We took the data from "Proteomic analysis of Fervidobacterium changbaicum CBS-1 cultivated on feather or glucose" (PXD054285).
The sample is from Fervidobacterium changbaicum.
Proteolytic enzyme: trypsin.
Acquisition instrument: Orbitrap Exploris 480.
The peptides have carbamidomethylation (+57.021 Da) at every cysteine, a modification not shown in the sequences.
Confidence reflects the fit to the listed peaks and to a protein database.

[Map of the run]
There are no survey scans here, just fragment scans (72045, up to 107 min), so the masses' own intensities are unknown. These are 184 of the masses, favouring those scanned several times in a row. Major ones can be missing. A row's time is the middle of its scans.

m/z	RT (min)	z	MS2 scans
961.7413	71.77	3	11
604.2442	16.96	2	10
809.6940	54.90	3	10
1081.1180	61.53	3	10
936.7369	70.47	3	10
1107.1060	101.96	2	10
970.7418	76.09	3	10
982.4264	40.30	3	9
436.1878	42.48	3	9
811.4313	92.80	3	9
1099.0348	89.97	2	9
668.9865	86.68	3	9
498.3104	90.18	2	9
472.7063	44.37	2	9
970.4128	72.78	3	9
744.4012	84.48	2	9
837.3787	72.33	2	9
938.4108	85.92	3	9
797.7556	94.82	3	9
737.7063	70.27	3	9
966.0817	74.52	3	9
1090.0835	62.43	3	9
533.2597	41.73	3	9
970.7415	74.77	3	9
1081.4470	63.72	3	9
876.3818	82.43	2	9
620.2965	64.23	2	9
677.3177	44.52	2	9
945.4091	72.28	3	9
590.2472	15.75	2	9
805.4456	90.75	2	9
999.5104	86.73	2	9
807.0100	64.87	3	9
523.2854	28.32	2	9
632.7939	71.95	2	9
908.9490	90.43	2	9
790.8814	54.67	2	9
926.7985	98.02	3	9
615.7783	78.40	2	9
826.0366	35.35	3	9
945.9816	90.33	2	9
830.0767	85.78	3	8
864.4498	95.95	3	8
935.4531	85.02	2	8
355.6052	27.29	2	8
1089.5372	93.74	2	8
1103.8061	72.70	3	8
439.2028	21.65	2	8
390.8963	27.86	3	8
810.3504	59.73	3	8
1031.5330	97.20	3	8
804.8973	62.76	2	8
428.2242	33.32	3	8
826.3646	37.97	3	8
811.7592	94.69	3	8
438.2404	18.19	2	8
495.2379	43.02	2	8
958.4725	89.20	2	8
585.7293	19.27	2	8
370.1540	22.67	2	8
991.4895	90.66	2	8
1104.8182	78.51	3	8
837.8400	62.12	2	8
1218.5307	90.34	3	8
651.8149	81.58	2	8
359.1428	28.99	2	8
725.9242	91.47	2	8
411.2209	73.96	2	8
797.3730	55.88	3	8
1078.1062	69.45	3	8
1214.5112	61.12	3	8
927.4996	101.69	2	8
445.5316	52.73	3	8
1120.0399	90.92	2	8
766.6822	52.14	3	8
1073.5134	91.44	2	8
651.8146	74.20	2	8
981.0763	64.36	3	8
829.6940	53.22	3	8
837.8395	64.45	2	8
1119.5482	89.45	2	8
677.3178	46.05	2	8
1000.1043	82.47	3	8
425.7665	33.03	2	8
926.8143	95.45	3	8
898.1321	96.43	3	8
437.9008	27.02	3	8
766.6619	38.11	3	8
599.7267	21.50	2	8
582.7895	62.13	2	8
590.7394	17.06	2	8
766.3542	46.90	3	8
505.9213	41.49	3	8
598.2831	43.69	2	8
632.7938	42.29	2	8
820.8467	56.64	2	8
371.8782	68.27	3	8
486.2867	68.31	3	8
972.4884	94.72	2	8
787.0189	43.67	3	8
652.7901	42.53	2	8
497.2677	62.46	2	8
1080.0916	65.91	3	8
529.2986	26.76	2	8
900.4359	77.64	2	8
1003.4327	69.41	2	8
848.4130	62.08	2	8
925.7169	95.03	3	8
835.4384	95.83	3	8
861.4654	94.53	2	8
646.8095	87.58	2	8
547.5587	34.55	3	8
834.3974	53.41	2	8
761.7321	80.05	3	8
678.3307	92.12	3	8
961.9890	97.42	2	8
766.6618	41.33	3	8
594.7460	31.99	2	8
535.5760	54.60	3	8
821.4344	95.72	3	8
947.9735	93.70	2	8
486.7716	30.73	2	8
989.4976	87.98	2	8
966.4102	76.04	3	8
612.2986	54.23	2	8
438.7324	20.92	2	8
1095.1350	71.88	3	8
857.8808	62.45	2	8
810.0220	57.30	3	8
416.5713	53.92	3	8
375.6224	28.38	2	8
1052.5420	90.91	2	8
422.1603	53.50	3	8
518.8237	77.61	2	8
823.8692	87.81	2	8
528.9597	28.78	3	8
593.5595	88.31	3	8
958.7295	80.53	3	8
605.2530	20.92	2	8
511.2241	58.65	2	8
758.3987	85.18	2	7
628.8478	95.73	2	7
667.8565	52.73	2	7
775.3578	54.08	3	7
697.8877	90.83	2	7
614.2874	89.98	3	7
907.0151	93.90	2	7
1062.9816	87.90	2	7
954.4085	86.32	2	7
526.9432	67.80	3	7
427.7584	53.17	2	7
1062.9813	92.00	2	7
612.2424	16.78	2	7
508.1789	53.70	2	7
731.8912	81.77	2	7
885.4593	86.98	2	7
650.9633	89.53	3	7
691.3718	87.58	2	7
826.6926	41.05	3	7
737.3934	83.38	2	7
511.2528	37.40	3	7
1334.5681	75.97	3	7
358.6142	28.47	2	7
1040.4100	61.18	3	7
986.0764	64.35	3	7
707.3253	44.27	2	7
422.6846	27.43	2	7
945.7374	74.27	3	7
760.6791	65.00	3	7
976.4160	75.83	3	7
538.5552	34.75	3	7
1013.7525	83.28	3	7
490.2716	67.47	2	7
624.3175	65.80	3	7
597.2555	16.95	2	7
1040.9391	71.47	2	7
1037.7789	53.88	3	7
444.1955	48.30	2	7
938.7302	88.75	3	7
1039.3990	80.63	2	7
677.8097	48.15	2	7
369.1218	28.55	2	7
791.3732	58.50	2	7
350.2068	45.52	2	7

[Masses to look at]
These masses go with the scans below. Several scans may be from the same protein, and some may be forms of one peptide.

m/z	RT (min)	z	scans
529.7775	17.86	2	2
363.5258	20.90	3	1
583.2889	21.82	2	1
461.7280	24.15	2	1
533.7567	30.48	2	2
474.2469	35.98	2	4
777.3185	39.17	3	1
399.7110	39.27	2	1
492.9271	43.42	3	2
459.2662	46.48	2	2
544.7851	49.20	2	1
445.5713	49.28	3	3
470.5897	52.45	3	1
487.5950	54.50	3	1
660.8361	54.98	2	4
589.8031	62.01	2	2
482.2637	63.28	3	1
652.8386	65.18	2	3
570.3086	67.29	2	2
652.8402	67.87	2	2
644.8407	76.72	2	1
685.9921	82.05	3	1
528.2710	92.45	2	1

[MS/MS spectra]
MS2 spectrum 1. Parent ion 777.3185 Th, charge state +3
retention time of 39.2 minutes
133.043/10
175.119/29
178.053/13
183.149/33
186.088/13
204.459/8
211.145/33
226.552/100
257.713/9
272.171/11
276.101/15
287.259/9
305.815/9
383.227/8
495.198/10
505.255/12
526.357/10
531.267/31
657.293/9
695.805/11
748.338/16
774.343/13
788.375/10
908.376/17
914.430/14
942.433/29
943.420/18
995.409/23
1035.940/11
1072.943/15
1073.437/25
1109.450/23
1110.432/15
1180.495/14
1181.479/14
Putative peptide: no reliable match

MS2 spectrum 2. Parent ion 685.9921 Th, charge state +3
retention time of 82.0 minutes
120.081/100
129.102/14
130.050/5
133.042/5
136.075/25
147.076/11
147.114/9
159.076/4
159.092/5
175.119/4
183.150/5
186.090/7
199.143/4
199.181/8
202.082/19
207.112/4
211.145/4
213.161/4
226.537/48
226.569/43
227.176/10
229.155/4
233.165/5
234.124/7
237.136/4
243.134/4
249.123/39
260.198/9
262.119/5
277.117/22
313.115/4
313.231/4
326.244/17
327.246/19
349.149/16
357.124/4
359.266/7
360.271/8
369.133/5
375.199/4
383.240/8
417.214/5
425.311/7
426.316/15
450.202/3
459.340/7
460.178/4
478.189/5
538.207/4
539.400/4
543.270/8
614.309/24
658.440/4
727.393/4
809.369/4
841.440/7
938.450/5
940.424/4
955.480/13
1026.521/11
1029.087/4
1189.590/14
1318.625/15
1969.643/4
Putative peptide: FESNFIEYANNIACHVK [99%]
Interpreted peaks: 147.114 y1, 383.240 y3, 543.270 y4, 614.309 y5, 727.393 y6, 841.440 y7, 955.480 y8, 1026.521 y9, 1189.590 y10, 1318.625 y11, 277.117 b2, 478.189 b4, 129.102 y1-H2O, 229.155 y2-NH3, 938.450 y8-NH3, 460.178 b4-H2O, 249.123 a2, 450.202 a4, 202.082 int SN, 234.124 int NF-CO, 237.136 int HV, 243.134 int IE, 262.119 int NF, 349.149 int SNF, 369.133 int ACH, 120.081 Imm-F, 133.042 Imm-C(cam), 136.075 Imm-Y

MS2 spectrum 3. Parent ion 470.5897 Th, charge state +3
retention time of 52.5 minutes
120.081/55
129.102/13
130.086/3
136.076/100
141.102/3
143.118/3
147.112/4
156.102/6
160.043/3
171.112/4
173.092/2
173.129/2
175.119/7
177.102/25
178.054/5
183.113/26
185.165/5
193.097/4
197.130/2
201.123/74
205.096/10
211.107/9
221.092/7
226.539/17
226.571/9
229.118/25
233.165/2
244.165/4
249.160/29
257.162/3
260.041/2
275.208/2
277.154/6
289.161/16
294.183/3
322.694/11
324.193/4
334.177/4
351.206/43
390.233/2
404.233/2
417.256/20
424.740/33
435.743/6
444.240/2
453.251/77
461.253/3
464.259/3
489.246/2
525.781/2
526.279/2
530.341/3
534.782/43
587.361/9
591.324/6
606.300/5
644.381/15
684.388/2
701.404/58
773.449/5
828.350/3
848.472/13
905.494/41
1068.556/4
Putative peptide: EVLYGFGGGIKGGR [99%]
Interpreted peaks: 175.119 y1, 289.161 y3, 417.256 y4, 530.341 y5, 587.361 y6, 294.183 y6^2+, 644.381 y7, 322.694 y7^2+, 701.404 y8, 351.206 y8^2+, 848.472 y9, 424.740 y9^2+, 905.494 y10, 453.251 y10^2+, 1068.556 y11, 534.782 y11^2+, 591.324 y12^2+, 229.118 b2, 257.162 y5-NH3^2+, 211.107 b2-H2O, 324.193 b3-H2O, 201.123 a2, 143.118 int GI-CO, 171.112 int GI, 177.102 int GF-CO, 193.097 int YG-CO, 205.096 int GF, 221.092 int YG, 249.160 int LY-CO, 277.154 int LY, 334.177 int LYG, 120.081 Imm-F, 136.076 Imm-Y

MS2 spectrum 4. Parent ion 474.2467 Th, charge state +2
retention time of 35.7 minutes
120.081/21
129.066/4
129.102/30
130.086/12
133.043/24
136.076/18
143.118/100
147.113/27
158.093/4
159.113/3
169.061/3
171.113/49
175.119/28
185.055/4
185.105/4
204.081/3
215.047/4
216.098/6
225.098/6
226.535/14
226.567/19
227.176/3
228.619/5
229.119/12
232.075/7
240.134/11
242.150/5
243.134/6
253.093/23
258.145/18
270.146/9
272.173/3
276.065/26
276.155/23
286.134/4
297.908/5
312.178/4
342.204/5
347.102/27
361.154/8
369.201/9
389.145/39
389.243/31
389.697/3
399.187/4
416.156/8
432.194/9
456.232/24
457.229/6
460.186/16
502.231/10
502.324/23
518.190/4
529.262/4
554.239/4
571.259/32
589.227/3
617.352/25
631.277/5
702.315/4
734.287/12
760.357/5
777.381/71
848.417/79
Putative peptide: VACDILEK [99%]
Interpreted peaks: 147.113 y1, 276.155 y2, 389.243 y3, 502.324 y4, 617.352 y5, 777.381 y6, 848.417 y7, 171.113 b2, 129.102 y1-H2O, 130.086 y1-NH3, 258.145 y2-H2O, 760.357 y6-NH3, 143.118 a2, 204.081 int AC-CO, 227.176 int IL, 229.119 int DI, 232.075 int AC, 243.134 int LE, 276.065 int CD, 342.204 int DIL, 347.102 int ACD, 460.186 int ACDI, 502.231 int CDIL, 133.043 Imm-C(cam)

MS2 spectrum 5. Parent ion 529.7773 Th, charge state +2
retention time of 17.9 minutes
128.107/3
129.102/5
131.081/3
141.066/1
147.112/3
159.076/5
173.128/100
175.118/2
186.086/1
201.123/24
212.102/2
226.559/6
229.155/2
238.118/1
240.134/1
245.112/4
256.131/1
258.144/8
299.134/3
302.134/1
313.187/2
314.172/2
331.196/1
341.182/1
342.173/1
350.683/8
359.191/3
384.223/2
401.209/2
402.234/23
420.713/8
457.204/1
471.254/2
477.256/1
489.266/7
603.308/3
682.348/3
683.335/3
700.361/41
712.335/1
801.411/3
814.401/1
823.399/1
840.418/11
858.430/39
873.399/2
Putative peptide: SIGTPNSPGTK [99%]
Interpreted peaks: 147.112 y1, 402.234 y4, 489.266 y5, 603.308 y6, 700.361 y7, 350.683 y7^2+, 801.411 y8, 401.209 y8^2+, 858.430 y9, 201.123 b2, 258.144 b3, 359.191 b4, 129.102 y1-H2O, 384.223 y4-H2O, 471.254 y5-H2O, 682.348 y7-H2O, 683.335 y7-NH3, 342.173 y7-NH3^2+, 840.418 y9-H2O, 420.713 y9-H2O^2+, 477.256 y10-H2O^2+, 240.134 b3-H2O, 341.182 b4-H2O, 173.128 a2, 331.196 a4, 131.081 int GT-CO, 141.066 int GT-H2O, 159.076 int GT, 212.102 int PN, 238.118 int GTP-H2O, 256.131 int GTP, 299.134 int PNS

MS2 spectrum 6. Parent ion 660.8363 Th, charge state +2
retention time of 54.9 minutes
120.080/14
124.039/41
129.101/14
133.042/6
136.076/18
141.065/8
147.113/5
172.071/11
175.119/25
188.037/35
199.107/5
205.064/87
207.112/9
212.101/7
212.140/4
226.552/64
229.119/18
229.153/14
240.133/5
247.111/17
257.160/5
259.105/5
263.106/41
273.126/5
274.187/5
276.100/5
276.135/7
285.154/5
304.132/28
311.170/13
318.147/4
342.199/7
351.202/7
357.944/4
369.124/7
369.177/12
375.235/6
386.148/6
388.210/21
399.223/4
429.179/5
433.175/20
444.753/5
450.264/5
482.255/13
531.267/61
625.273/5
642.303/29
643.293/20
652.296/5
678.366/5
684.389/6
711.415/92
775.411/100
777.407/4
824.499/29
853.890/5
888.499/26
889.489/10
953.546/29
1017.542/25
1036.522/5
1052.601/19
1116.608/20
Putative peptide: GM[Oxidation]VELPM[Oxidation]GVTVR [99%]
Interpreted peaks: 175.119 y1, 274.187 y2, 375.235 y3, 678.366 y6, 775.411 y7, 388.210 y7^2+, 888.499 y8, 444.753 y8^2+, 1017.542 y9, 1116.608 y10, 205.064 b2, 304.132 b3, 433.175 b4, 257.160 y2-NH3, 711.415 y7-CH4SO, 824.499 y8-CH4SO, 953.546 y9-CH4SO, 141.065 b2-CH4SO, 240.133 b3-CH4SO, 369.177 b4-CH4SO, 276.135 a3

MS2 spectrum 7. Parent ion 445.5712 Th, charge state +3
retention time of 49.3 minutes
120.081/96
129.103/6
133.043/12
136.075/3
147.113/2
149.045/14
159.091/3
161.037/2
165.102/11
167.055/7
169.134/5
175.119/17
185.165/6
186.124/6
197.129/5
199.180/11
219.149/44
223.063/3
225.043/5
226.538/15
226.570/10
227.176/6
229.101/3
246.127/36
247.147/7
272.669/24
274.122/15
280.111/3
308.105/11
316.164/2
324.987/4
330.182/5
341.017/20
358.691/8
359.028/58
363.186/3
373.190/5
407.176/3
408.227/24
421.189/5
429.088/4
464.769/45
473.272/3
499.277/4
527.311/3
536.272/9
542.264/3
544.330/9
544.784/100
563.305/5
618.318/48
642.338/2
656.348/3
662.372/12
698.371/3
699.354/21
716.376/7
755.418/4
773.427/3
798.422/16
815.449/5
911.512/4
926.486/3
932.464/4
Putative peptide: VFCLVGDVNRR [99%]
Interpreted peaks: 175.119 y1, 544.330 y4, 272.669 y4^2+, 330.182 y5^2+, 716.376 y6, 358.691 y6^2+, 815.449 y7, 408.227 y7^2+, 464.769 y8^2+, 544.784 y9^2+, 618.318 y10^2+, 247.147 b2, 407.176 b3, 698.371 y6-H2O, 699.354 y6-NH3, 798.422 y7-NH3, 911.512 y8-NH3, 536.272 y9-NH3^2+, 219.149 a2, 246.127 int CL-CO, 274.122 int CL, 280.111 int FC-CO, 308.105 int FC, 373.190 int CLV, 421.189 int FCL, 120.081 Imm-F, 133.043 Imm-C(cam)

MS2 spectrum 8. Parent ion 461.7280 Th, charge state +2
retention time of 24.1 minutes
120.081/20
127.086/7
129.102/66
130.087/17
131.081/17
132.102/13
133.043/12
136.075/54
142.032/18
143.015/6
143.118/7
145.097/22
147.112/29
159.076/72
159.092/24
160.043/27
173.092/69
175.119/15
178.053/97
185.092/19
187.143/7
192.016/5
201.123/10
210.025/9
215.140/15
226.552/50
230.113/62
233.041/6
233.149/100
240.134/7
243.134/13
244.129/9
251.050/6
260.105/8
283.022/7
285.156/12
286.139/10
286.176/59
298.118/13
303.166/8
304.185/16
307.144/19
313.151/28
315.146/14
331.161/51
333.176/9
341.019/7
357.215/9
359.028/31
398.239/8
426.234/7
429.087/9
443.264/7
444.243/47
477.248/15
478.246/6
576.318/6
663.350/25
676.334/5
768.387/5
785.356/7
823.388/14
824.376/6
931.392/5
Putative peptide: VCSVGLCK [90%]
Interpreted peaks: 147.112 y1, 307.144 y2, 477.248 y4, 576.318 y5, 663.350 y6, 823.388 y7, 260.105 b2, 129.102 y1-H2O, 130.087 y1-NH3, 133.043 Imm-C(cam)

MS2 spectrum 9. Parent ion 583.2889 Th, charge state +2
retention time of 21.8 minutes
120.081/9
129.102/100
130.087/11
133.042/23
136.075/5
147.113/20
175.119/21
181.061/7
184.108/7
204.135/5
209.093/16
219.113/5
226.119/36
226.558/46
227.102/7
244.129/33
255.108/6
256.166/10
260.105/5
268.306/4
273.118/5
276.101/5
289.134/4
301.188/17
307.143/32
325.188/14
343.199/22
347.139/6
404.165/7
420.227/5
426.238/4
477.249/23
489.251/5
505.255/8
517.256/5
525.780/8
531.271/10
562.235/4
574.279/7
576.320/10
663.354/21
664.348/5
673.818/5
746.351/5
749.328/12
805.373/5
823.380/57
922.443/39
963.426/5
Relative to scan 8, this peptide measures about 243.12 Da heavier. Shared peaks include scan 8's y1, y2, y4, y5, y6 and y7.
Putative peptide: DKVCSVGLCK [99%]
Interpreted peaks: 147.113 y1, 307.143 y2, 420.227 y3, 477.249 y4, 576.320 y5, 663.354 y6, 823.380 y7, 922.443 y8, 525.780 y9^2+, 244.129 b2, 343.199 b3, 746.351 b7, 129.102 y1-H2O, 130.087 y1-NH3, 289.134 y2-H2O, 805.373 y7-H2O, 517.256 y9-NH3^2+, 226.119 b2-H2O, 227.102 b2-NH3, 325.188 b3-H2O, 574.279 parent-H2O^2+, 260.105 int VC, 347.139 int VCS, 133.042 Imm-C(cam)

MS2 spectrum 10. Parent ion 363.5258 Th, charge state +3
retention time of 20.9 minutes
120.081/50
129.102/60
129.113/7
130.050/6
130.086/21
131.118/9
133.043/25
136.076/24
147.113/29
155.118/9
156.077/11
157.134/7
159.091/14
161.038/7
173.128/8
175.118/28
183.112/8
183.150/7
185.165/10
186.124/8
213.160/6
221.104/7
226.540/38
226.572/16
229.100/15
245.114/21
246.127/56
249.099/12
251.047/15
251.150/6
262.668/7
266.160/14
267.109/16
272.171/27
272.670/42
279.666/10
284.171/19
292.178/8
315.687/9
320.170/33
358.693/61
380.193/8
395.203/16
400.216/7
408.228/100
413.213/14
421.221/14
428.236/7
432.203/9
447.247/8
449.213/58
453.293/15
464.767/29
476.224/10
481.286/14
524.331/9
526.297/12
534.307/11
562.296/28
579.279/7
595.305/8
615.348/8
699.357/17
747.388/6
Against scan 7, the neutral mass is about 246.14 Da lighter. Shared peaks include scan 7's y1, y4^2+, y6^2+, y7^2+ and y8^2+.
Putative peptide: CLVGDVNRR [99%]
Interpreted peaks: 175.118 y1, 272.670 y4^2+, 358.693 y6^2+, 408.228 y7^2+, 464.767 y8^2+, 428.236 y3-NH3, 699.357 y6-NH3, 449.213 b8-NH3^2+, 133.043 a1, 246.127 a2, 129.113 Imm-R

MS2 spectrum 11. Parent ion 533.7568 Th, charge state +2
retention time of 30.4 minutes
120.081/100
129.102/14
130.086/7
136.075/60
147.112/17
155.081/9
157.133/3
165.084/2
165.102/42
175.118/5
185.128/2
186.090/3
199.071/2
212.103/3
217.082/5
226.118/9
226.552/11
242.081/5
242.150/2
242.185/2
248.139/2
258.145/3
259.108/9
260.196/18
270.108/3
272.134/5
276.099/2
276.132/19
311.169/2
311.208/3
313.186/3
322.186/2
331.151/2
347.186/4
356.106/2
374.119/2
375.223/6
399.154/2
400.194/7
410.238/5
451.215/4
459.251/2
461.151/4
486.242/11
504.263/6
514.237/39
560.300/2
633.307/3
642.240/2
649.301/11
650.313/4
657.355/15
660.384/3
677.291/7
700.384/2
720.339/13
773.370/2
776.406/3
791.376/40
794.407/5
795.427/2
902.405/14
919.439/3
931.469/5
Putative peptide: FQASEEDLK [99%]
Interpreted peaks: 147.112 y1, 260.196 y2, 375.223 y3, 504.263 y4, 633.307 y5, 720.339 y6, 791.376 y7, 919.439 y8, 276.132 b2, 129.102 y1-H2O, 130.086 y1-NH3, 242.185 y2-H2O, 773.370 y7-H2O, 451.215 y8-H2O^2+, 259.108 b2-NH3, 248.139 a2, 199.071 int SE-H2O, 217.082 int SE, 356.106 int EED-H2O, 374.119 int EED, 461.151 int SEED, 120.081 Imm-F

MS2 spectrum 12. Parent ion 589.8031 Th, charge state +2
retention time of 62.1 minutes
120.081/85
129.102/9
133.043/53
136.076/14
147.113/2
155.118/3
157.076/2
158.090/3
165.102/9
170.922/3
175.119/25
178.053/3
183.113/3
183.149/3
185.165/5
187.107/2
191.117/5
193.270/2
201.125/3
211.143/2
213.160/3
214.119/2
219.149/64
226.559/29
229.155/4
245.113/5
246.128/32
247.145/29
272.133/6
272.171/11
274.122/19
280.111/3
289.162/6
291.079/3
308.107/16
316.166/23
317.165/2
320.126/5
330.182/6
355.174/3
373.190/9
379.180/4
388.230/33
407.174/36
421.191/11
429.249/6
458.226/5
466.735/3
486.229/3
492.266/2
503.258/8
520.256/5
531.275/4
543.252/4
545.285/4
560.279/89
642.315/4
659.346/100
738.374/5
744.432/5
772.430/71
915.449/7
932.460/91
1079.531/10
Compared with scan 7, this peptide measures about 156.10 Da lighter. The peaks in common include that scan's b2, b3 and y1. Moved by the same mass, divided by the ion's charge: that scan's y4 to 388.230 (y3 here), y6 to 560.279 (y5 here), y7 to 659.346 (y6 here), y9^2+ to 466.735 (y8^2+ here).
Putative peptide: VFCLVGDVNR [99%]
Interpreted peaks: 175.119 y1, 289.162 y2, 388.230 y3, 503.258 y4, 560.279 y5, 659.346 y6, 772.430 y7, 932.460 y8, 466.735 y8^2+, 1079.531 y9, 247.145 b2, 407.174 b3, 520.256 b4, 158.090 y1-NH3, 272.133 y2-NH3, 486.229 y4-NH3, 543.252 y5-NH3, 642.315 y6-NH3, 458.226 y8-NH3^2+, 219.149 a2, 379.180 a3, 492.266 a4, 185.165 int LV-CO, 213.160 int LV, 214.119 int VN, 246.128 int CL-CO, 274.122 int CL, 280.111 int FC-CO, 308.107 int FC, 373.190 int CLV, 421.191 int FCL, 120.081 Imm-F, 133.043 Imm-C(cam)

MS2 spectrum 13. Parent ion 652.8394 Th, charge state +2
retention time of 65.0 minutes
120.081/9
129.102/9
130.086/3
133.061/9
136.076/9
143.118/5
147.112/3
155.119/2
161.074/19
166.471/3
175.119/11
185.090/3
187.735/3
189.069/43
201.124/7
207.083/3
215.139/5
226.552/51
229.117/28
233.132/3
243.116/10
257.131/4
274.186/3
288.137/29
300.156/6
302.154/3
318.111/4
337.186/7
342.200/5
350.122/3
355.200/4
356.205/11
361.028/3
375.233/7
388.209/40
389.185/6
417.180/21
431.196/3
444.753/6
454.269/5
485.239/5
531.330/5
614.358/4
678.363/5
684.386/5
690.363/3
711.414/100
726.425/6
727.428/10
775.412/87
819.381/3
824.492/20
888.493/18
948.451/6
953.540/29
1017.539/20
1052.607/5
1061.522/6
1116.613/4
Against scan 6, the neutral mass is about 15.99 Da lighter. The peaks in common include scan 6's y3, y6, y7, y7^2+, y8, y8^2+, y9 and y10. Shifted by that mass: that scan's b2 to 189.069, b3 to 288.137, b4 to 417.180.
Putative peptide: GMVELPM[Oxidation]GVTVR [99%]
Interpreted peaks: 175.119 y1, 274.186 y2, 375.233 y3, 531.330 y5, 678.363 y6, 775.412 y7, 388.209 y7^2+, 888.493 y8, 444.753 y8^2+, 1017.539 y9, 1116.613 y10, 189.069 b2, 288.137 b3, 417.180 b4, 614.358 y6-CH4SO, 711.414 y7-CH4SO, 824.492 y8-CH4SO, 953.540 y9-CH4SO, 1052.607 y10-CH4SO, 161.074 a2, 389.185 a4, 201.124 int VT, 229.117 int VE, 342.200 int VEL

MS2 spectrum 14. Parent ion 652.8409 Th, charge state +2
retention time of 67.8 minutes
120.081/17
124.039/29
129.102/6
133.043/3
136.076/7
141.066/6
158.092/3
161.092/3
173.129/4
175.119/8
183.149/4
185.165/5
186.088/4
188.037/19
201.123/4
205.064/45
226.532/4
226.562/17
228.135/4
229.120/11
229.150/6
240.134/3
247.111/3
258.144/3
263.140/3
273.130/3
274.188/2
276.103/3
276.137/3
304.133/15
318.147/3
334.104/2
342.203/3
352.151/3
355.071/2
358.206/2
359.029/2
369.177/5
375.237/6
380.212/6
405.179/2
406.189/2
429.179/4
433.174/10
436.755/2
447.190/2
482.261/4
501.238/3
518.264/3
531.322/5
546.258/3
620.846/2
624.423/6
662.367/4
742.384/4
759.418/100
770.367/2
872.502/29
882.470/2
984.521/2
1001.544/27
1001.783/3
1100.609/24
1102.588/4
Same precursor as scan 13, but 3 min later. A modification may sit on another residue here, which would move the fragments between the two sites. Shared peaks include that scan's y1, y2, y3 and y5.
Putative peptide: GM[Oxidation]VELPMGVTVR [99%]
Interpreted peaks: 175.119 y1, 274.188 y2, 375.237 y3, 531.322 y5, 662.367 y6, 759.418 y7, 380.212 y7^2+, 872.502 y8, 436.755 y8^2+, 1001.544 y9, 1100.609 y10, 205.064 b2, 304.133 b3, 433.174 b4, 546.258 b5, 158.092 y1-NH3, 358.206 y3-NH3, 742.384 y7-NH3, 984.521 y9-NH3, 141.066 b2-CH4SO, 240.134 b3-CH4SO, 369.177 b4-CH4SO, 482.261 b5-CH4SO, 276.137 a3, 405.179 a4, 518.264 a5, 173.129 int VT-CO, 201.123 int VT, 229.120 int VE, 247.111 int M[Oxidation]V, 258.144 int GVT, 342.203 int VEL

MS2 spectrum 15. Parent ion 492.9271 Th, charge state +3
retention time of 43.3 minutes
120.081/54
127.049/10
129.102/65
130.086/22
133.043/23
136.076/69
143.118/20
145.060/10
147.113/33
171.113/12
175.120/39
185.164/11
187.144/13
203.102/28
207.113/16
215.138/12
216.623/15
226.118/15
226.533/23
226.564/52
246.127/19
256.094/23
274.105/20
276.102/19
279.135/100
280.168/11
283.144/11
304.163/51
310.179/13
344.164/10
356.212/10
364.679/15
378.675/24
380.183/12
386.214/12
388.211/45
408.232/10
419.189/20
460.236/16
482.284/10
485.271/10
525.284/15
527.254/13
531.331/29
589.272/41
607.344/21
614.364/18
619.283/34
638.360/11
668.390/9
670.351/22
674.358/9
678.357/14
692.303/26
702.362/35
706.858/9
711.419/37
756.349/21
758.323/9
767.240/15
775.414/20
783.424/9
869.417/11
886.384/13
Relative to scan 6, this peptide measures about 156.10 Da heavier. The peaks in common include scan 6's y1, y6, y7 and y7^2+. Shifted by that mass: scan 6's b3 to 460.236 (b4 here), b4 to 589.272 (b5 here), y3 to 531.331 (y5 here).
Putative peptide: RGM[Oxidation]VELPM[Oxidation]GVTVR [99%]
Interpreted peaks: 175.120 y1, 531.331 y5, 678.357 y6, 775.414 y7, 388.211 y7^2+, 460.236 b4, 589.272 b5, 702.362 b6, 614.364 y6-CH4SO, 711.419 y7-CH4SO, 356.212 y7-CH4SO^2+, 638.360 b6-CH4SO

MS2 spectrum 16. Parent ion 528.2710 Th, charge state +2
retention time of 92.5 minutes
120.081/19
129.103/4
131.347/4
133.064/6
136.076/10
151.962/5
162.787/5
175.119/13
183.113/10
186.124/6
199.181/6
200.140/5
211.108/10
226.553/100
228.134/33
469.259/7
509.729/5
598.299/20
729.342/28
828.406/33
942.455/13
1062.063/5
Putative peptide: LNVMEFFR [99%]
Interpreted peaks: 175.119 y1, 469.259 y3, 598.299 y4, 729.342 y5, 828.406 y6, 942.455 y7, 228.134 b2, 211.108 b2-NH3, 200.140 a2, 120.081 Imm-F

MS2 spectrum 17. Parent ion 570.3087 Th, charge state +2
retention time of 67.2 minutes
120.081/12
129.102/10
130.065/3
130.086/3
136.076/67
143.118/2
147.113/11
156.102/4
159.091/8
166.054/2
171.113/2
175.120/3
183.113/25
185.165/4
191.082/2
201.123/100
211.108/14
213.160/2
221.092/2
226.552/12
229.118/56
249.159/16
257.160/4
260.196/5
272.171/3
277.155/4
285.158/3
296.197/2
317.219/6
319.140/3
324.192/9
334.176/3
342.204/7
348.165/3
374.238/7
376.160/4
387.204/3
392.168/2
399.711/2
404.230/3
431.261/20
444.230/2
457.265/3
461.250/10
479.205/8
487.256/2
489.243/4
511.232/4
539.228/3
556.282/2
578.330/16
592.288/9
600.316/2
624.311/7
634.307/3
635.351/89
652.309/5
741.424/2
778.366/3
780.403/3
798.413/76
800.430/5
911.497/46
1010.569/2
Relative to scan 3, this peptide measures about 270.14 Da lighter. Shared peaks include that scan's b2. Moved by the same mass: that scan's y4 to 147.113 (y1 here), y5 to 260.196 (y2 here), y6 to 317.219 (y3 here), y7 to 374.238 (y4 here), y8 to 431.261 (y5 here).
Putative peptide: EVLYGFGGGIK [99%]
Interpreted peaks: 147.113 y1, 260.196 y2, 317.219 y3, 374.238 y4, 431.261 y5, 578.330 y6, 635.351 y7, 798.413 y8, 399.711 y8^2+, 911.497 y9, 1010.569 y10, 229.118 b2, 342.204 b3, 129.102 y1-H2O, 130.086 y1-NH3, 211.108 b2-H2O, 324.192 b3-H2O, 487.256 b4-H2O, 201.123 a2, 143.118 int GI-CO, 171.113 int GI, 185.165 int VL-CO, 213.160 int VL, 221.092 int YG, 249.159 int LY-CO, 277.155 int LY, 285.158 int GGGI, 319.140 int GFGG, 334.176 int LYG, 120.081 Imm-F, 136.076 Imm-Y

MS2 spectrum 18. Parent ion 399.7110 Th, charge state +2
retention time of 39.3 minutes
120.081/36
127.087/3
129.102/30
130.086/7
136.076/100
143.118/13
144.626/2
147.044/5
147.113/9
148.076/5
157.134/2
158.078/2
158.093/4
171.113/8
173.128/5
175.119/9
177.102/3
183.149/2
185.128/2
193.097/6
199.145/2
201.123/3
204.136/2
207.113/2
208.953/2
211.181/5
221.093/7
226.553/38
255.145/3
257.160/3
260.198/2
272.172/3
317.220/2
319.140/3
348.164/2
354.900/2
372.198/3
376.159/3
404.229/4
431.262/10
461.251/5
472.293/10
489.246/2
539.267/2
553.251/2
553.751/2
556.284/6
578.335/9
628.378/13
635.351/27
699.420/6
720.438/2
Against scan 17, the neutral mass is about 341.20 Da lighter. Recurring here: that scan's y1, y2, y3, y5, y6 and y7.
Putative peptide: YGFGGGIK [99%]
Interpreted peaks: 147.113 y1, 260.198 y2, 317.220 y3, 431.262 y5, 578.335 y6, 635.351 y7, 221.093 b2, 129.102 y1-H2O, 130.086 y1-NH3, 193.097 a2, 143.118 int GI-CO, 171.113 int GI, 319.140 int GFGG, 120.081 Imm-F, 136.076 Imm-Y

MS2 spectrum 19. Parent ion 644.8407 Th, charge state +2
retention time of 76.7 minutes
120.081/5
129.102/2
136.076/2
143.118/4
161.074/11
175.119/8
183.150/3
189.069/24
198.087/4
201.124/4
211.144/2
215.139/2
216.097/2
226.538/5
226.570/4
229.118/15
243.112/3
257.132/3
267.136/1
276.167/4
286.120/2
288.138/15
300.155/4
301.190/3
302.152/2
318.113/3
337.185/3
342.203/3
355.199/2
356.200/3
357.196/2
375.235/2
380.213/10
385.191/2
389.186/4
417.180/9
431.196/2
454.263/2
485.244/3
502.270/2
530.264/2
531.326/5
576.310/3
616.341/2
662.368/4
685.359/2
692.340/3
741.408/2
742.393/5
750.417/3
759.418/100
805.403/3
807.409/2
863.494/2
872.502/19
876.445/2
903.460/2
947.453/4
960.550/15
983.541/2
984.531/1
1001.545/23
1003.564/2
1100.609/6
Relative to scan 13, this peptide measures about 16.00 Da lighter. Shared peaks include that scan's b2, b3, b4, y1, y3 and y5. Shifted by that mass, divided by the ion's charge: scan 13's y6 to 662.368, y7 to 759.418, y7^2+ to 380.213, y8 to 872.502, y9 to 1001.545.
Putative peptide: GMVELPMGVTVR [99%]
Interpreted peaks: 175.119 y1, 375.235 y3, 531.326 y5, 662.368 y6, 759.418 y7, 380.213 y7^2+, 872.502 y8, 1001.545 y9, 1100.609 y10, 189.069 b2, 288.138 b3, 417.180 b4, 530.264 b5, 741.408 y7-H2O, 742.393 y7-NH3, 983.541 y9-H2O, 161.074 a2, 389.186 a4, 502.270 a5, 183.150 int LP-CO, 201.124 int VT, 211.144 int LP, 229.118 int VE, 286.120 int PMG, 342.203 int VEL, 385.191 int PMGV

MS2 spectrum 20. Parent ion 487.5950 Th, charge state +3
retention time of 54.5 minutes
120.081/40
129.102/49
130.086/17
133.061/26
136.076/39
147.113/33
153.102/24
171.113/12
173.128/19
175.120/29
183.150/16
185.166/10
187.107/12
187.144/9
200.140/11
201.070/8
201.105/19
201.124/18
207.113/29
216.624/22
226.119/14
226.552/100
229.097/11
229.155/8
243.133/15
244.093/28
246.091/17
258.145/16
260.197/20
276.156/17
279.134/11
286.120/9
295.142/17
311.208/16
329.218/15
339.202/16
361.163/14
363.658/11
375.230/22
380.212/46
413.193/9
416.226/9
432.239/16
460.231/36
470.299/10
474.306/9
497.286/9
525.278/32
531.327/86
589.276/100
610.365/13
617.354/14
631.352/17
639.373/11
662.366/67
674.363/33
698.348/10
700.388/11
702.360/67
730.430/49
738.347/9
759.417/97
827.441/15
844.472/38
Compared with scan 15, this peptide measures about 16.00 Da lighter. Recurring here: that scan's b4, b5, b6, y1 and y5. Shifted by that mass, divided by the ion's charge: that scan's y6 to 662.366, y7 to 759.417, y7^2+ to 380.212.
Putative peptide: RGM[Oxidation]VELPMGVTVR [99%]
Interpreted peaks: 175.120 y1, 375.230 y3, 474.306 y4, 531.327 y5, 662.366 y6, 759.417 y7, 380.212 y7^2+, 361.163 b3, 460.231 b4, 589.276 b5, 295.142 b5^2+, 702.360 b6, 525.278 b5-CH4SO, 432.239 a4, 674.363 a6, 258.145 int GVT, 286.120 int PMG

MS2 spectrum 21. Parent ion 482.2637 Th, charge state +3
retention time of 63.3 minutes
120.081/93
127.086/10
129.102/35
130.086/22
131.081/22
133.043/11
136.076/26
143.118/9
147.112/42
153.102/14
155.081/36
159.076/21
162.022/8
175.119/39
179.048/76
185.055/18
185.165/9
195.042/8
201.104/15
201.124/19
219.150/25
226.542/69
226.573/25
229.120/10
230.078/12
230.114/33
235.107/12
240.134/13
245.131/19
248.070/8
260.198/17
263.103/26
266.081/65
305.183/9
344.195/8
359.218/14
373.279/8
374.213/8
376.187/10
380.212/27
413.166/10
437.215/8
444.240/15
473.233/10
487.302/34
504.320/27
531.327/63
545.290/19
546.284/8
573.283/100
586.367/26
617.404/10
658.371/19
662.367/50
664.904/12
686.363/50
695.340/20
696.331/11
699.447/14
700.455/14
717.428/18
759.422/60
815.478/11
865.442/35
Relative to scan 20, the neutral mass is about 15.99 Da lighter. Shared peaks include scan 20's y1, y5, y6, y7 and y7^2+. Moved by the same mass: scan 20's b4 to 444.240, b5 to 573.283, b6 to 686.363.
Putative peptide: RGMVELPMGVTVR [99%]
Interpreted peaks: 175.119 y1, 531.327 y5, 662.367 y6, 759.422 y7, 380.212 y7^2+, 444.240 b4, 573.283 b5, 686.363 b6, 545.290 a5, 658.371 a6
Probably mixed in: FDIVLAQR (2+), giving 263.103 b2, 374.213 y3, 376.187 b3, 487.302 y4, 586.367 y5

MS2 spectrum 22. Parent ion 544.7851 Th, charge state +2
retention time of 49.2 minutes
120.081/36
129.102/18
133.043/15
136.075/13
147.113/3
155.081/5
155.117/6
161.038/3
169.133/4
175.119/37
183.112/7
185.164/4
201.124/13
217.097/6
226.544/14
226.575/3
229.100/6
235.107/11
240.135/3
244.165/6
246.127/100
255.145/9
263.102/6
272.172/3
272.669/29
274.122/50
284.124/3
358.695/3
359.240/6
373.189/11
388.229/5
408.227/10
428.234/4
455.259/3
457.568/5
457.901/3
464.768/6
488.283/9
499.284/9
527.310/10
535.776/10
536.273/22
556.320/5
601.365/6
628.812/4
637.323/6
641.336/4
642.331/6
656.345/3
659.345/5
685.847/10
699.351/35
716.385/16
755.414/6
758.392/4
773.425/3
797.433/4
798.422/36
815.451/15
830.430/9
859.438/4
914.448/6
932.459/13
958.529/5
The same neutral mass as scan 10, in a different charge state, but 28 min later. Recurring here: that scan's y1, y4^2+, y6^2+, y7^2+ and y8^2+.
Putative peptide: CLVGDVNRR [98%]
Interpreted peaks: 175.119 y1, 272.669 y4^2+, 716.385 y6, 358.695 y6^2+, 815.451 y7, 408.227 y7^2+, 464.768 y8^2+, 274.122 b2, 373.189 b3, 914.448 b8, 428.234 y3-NH3, 527.310 y4-NH3, 642.331 y5-NH3, 699.351 y6-NH3, 797.433 y7-H2O, 798.422 y7-NH3, 133.043 a1, 246.127 a2, 535.776 parent-H2O^2+, 536.273 parent-NH3^2+

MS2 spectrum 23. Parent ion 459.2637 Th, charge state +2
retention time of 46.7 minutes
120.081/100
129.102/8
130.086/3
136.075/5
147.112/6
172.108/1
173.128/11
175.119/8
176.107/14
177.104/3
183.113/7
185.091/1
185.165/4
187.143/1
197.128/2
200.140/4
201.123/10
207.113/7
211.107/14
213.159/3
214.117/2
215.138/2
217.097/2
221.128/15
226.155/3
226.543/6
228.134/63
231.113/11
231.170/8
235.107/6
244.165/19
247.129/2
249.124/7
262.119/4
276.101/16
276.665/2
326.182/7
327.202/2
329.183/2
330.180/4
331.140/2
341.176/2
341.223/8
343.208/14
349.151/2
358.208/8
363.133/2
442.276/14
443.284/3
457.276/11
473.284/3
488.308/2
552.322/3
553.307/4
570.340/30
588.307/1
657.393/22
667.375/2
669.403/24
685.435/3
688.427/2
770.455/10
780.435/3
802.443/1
Putative peptide: FTVQVPAR [99%]
Interpreted peaks: 175.119 y1, 343.208 y3, 442.276 y4, 570.340 y5, 669.403 y6, 770.455 y7, 249.124 b2, 326.182 y3-NH3, 553.307 y5-NH3, 231.113 b2-H2O, 330.180 b3-H2O, 221.128 a2, 173.128 int TV-CO, 183.113 int TV-H2O, 197.128 int VP, 200.140 int VQ-CO, 201.123 int TV, 228.134 int VQ, 327.202 int VQV, 329.183 int TVQ, 120.081 Imm-F

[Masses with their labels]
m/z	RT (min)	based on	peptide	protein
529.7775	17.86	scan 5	SIGTPNSPGTK	NADH-quinone oxidoreductase subunit NuoF (A0ABX5QR58)
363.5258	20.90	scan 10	CLVGDVNRR	NADH-quinone oxidoreductase subunit NuoF (A0ABX5QR58)
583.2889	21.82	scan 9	DKVCSVGLCK	NADH-quinone oxidoreductase subunit NuoF (A0ABX5QR58)
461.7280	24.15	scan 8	VCSVGLCK	NADH-quinone oxidoreductase subunit NuoF (A0ABX5QR58)
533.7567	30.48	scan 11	FQASEEDLK	NADH-quinone oxidoreductase subunit NuoF (A0ABX5QR58)
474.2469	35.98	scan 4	VACDILEK	NADH-quinone oxidoreductase subunit NuoF (A0ABX5QR58)
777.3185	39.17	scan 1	unassigned	-
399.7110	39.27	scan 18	YGFGGGIK	NADH-quinone oxidoreductase subunit NuoF (A0ABX5QR58)
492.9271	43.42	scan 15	RGM[Oxidation]VELPM[Oxidation]GVTVR	NADH-quinone oxidoreductase subunit NuoF (A0ABX5QR58)
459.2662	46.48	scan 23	FTVQVPAR	Asp23/Gls24 family envelope stress response protein (A0AAE5XAI0)
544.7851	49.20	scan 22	CLVGDVNRR	NADH-quinone oxidoreductase subunit NuoF (A0ABX5QR58)
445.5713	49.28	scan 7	VFCLVGDVNRR	NADH-quinone oxidoreductase subunit NuoF (A0ABX5QR58)
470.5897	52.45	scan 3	EVLYGFGGGIKGGR	NADH-quinone oxidoreductase subunit NuoF (A0ABX5QR58)
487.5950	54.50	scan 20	RGM[Oxidation]VELPMGVTVR	NADH-quinone oxidoreductase subunit NuoF (A0ABX5QR58)
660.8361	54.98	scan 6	GM[Oxidation]VELPM[Oxidation]GVTVR	NADH-quinone oxidoreductase subunit NuoF (A0ABX5QR58)
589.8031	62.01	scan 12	VFCLVGDVNR	NADH-quinone oxidoreductase subunit NuoF (A0ABX5QR58)
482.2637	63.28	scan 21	RGMVELPMGVTVR	NADH-quinone oxidoreductase subunit NuoF (A0ABX5QR58)
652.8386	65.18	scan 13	GMVELPM[Oxidation]GVTVR	NADH-quinone oxidoreductase subunit NuoF (A0ABX5QR58)
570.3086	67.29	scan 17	EVLYGFGGGIK	NADH-quinone oxidoreductase subunit NuoF (A0ABX5QR58)
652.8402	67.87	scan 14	GM[Oxidation]VELPMGVTVR	NADH-quinone oxidoreductase subunit NuoF (A0ABX5QR58)
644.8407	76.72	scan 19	GMVELPMGVTVR	NADH-quinone oxidoreductase subunit NuoF (A0ABX5QR58)
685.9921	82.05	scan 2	FESNFIEYANNIACHVK	Asp23/Gls24 family envelope stress response protein (A0AAE5XAI0)
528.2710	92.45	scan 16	LNVMEFFR	NADH-quinone oxidoreductase subunit NuoF (A0ABX5QR58)

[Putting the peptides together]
- Scans 2 and 23: 2 peptides of Asp23/Gls24 family envelope stress response protein (CBS1_01505, A0AAE5XAI0). These scans cover residues 57-81 of its 105 residues.
- Scans 3, 4, 5, 6, 7, 8, 9, 10, 11, 12, 13, 14, 15, 16, 17, 18, 19, 20, 21 and 22: 14 peptides of NADH-quinone oxidoreductase subunit NuoF (CBS1_03025, A0ABX5QR58). These scans cover residues 332-379, 434-441, 457-464, 468-476 and 518-527 of its 537 residues.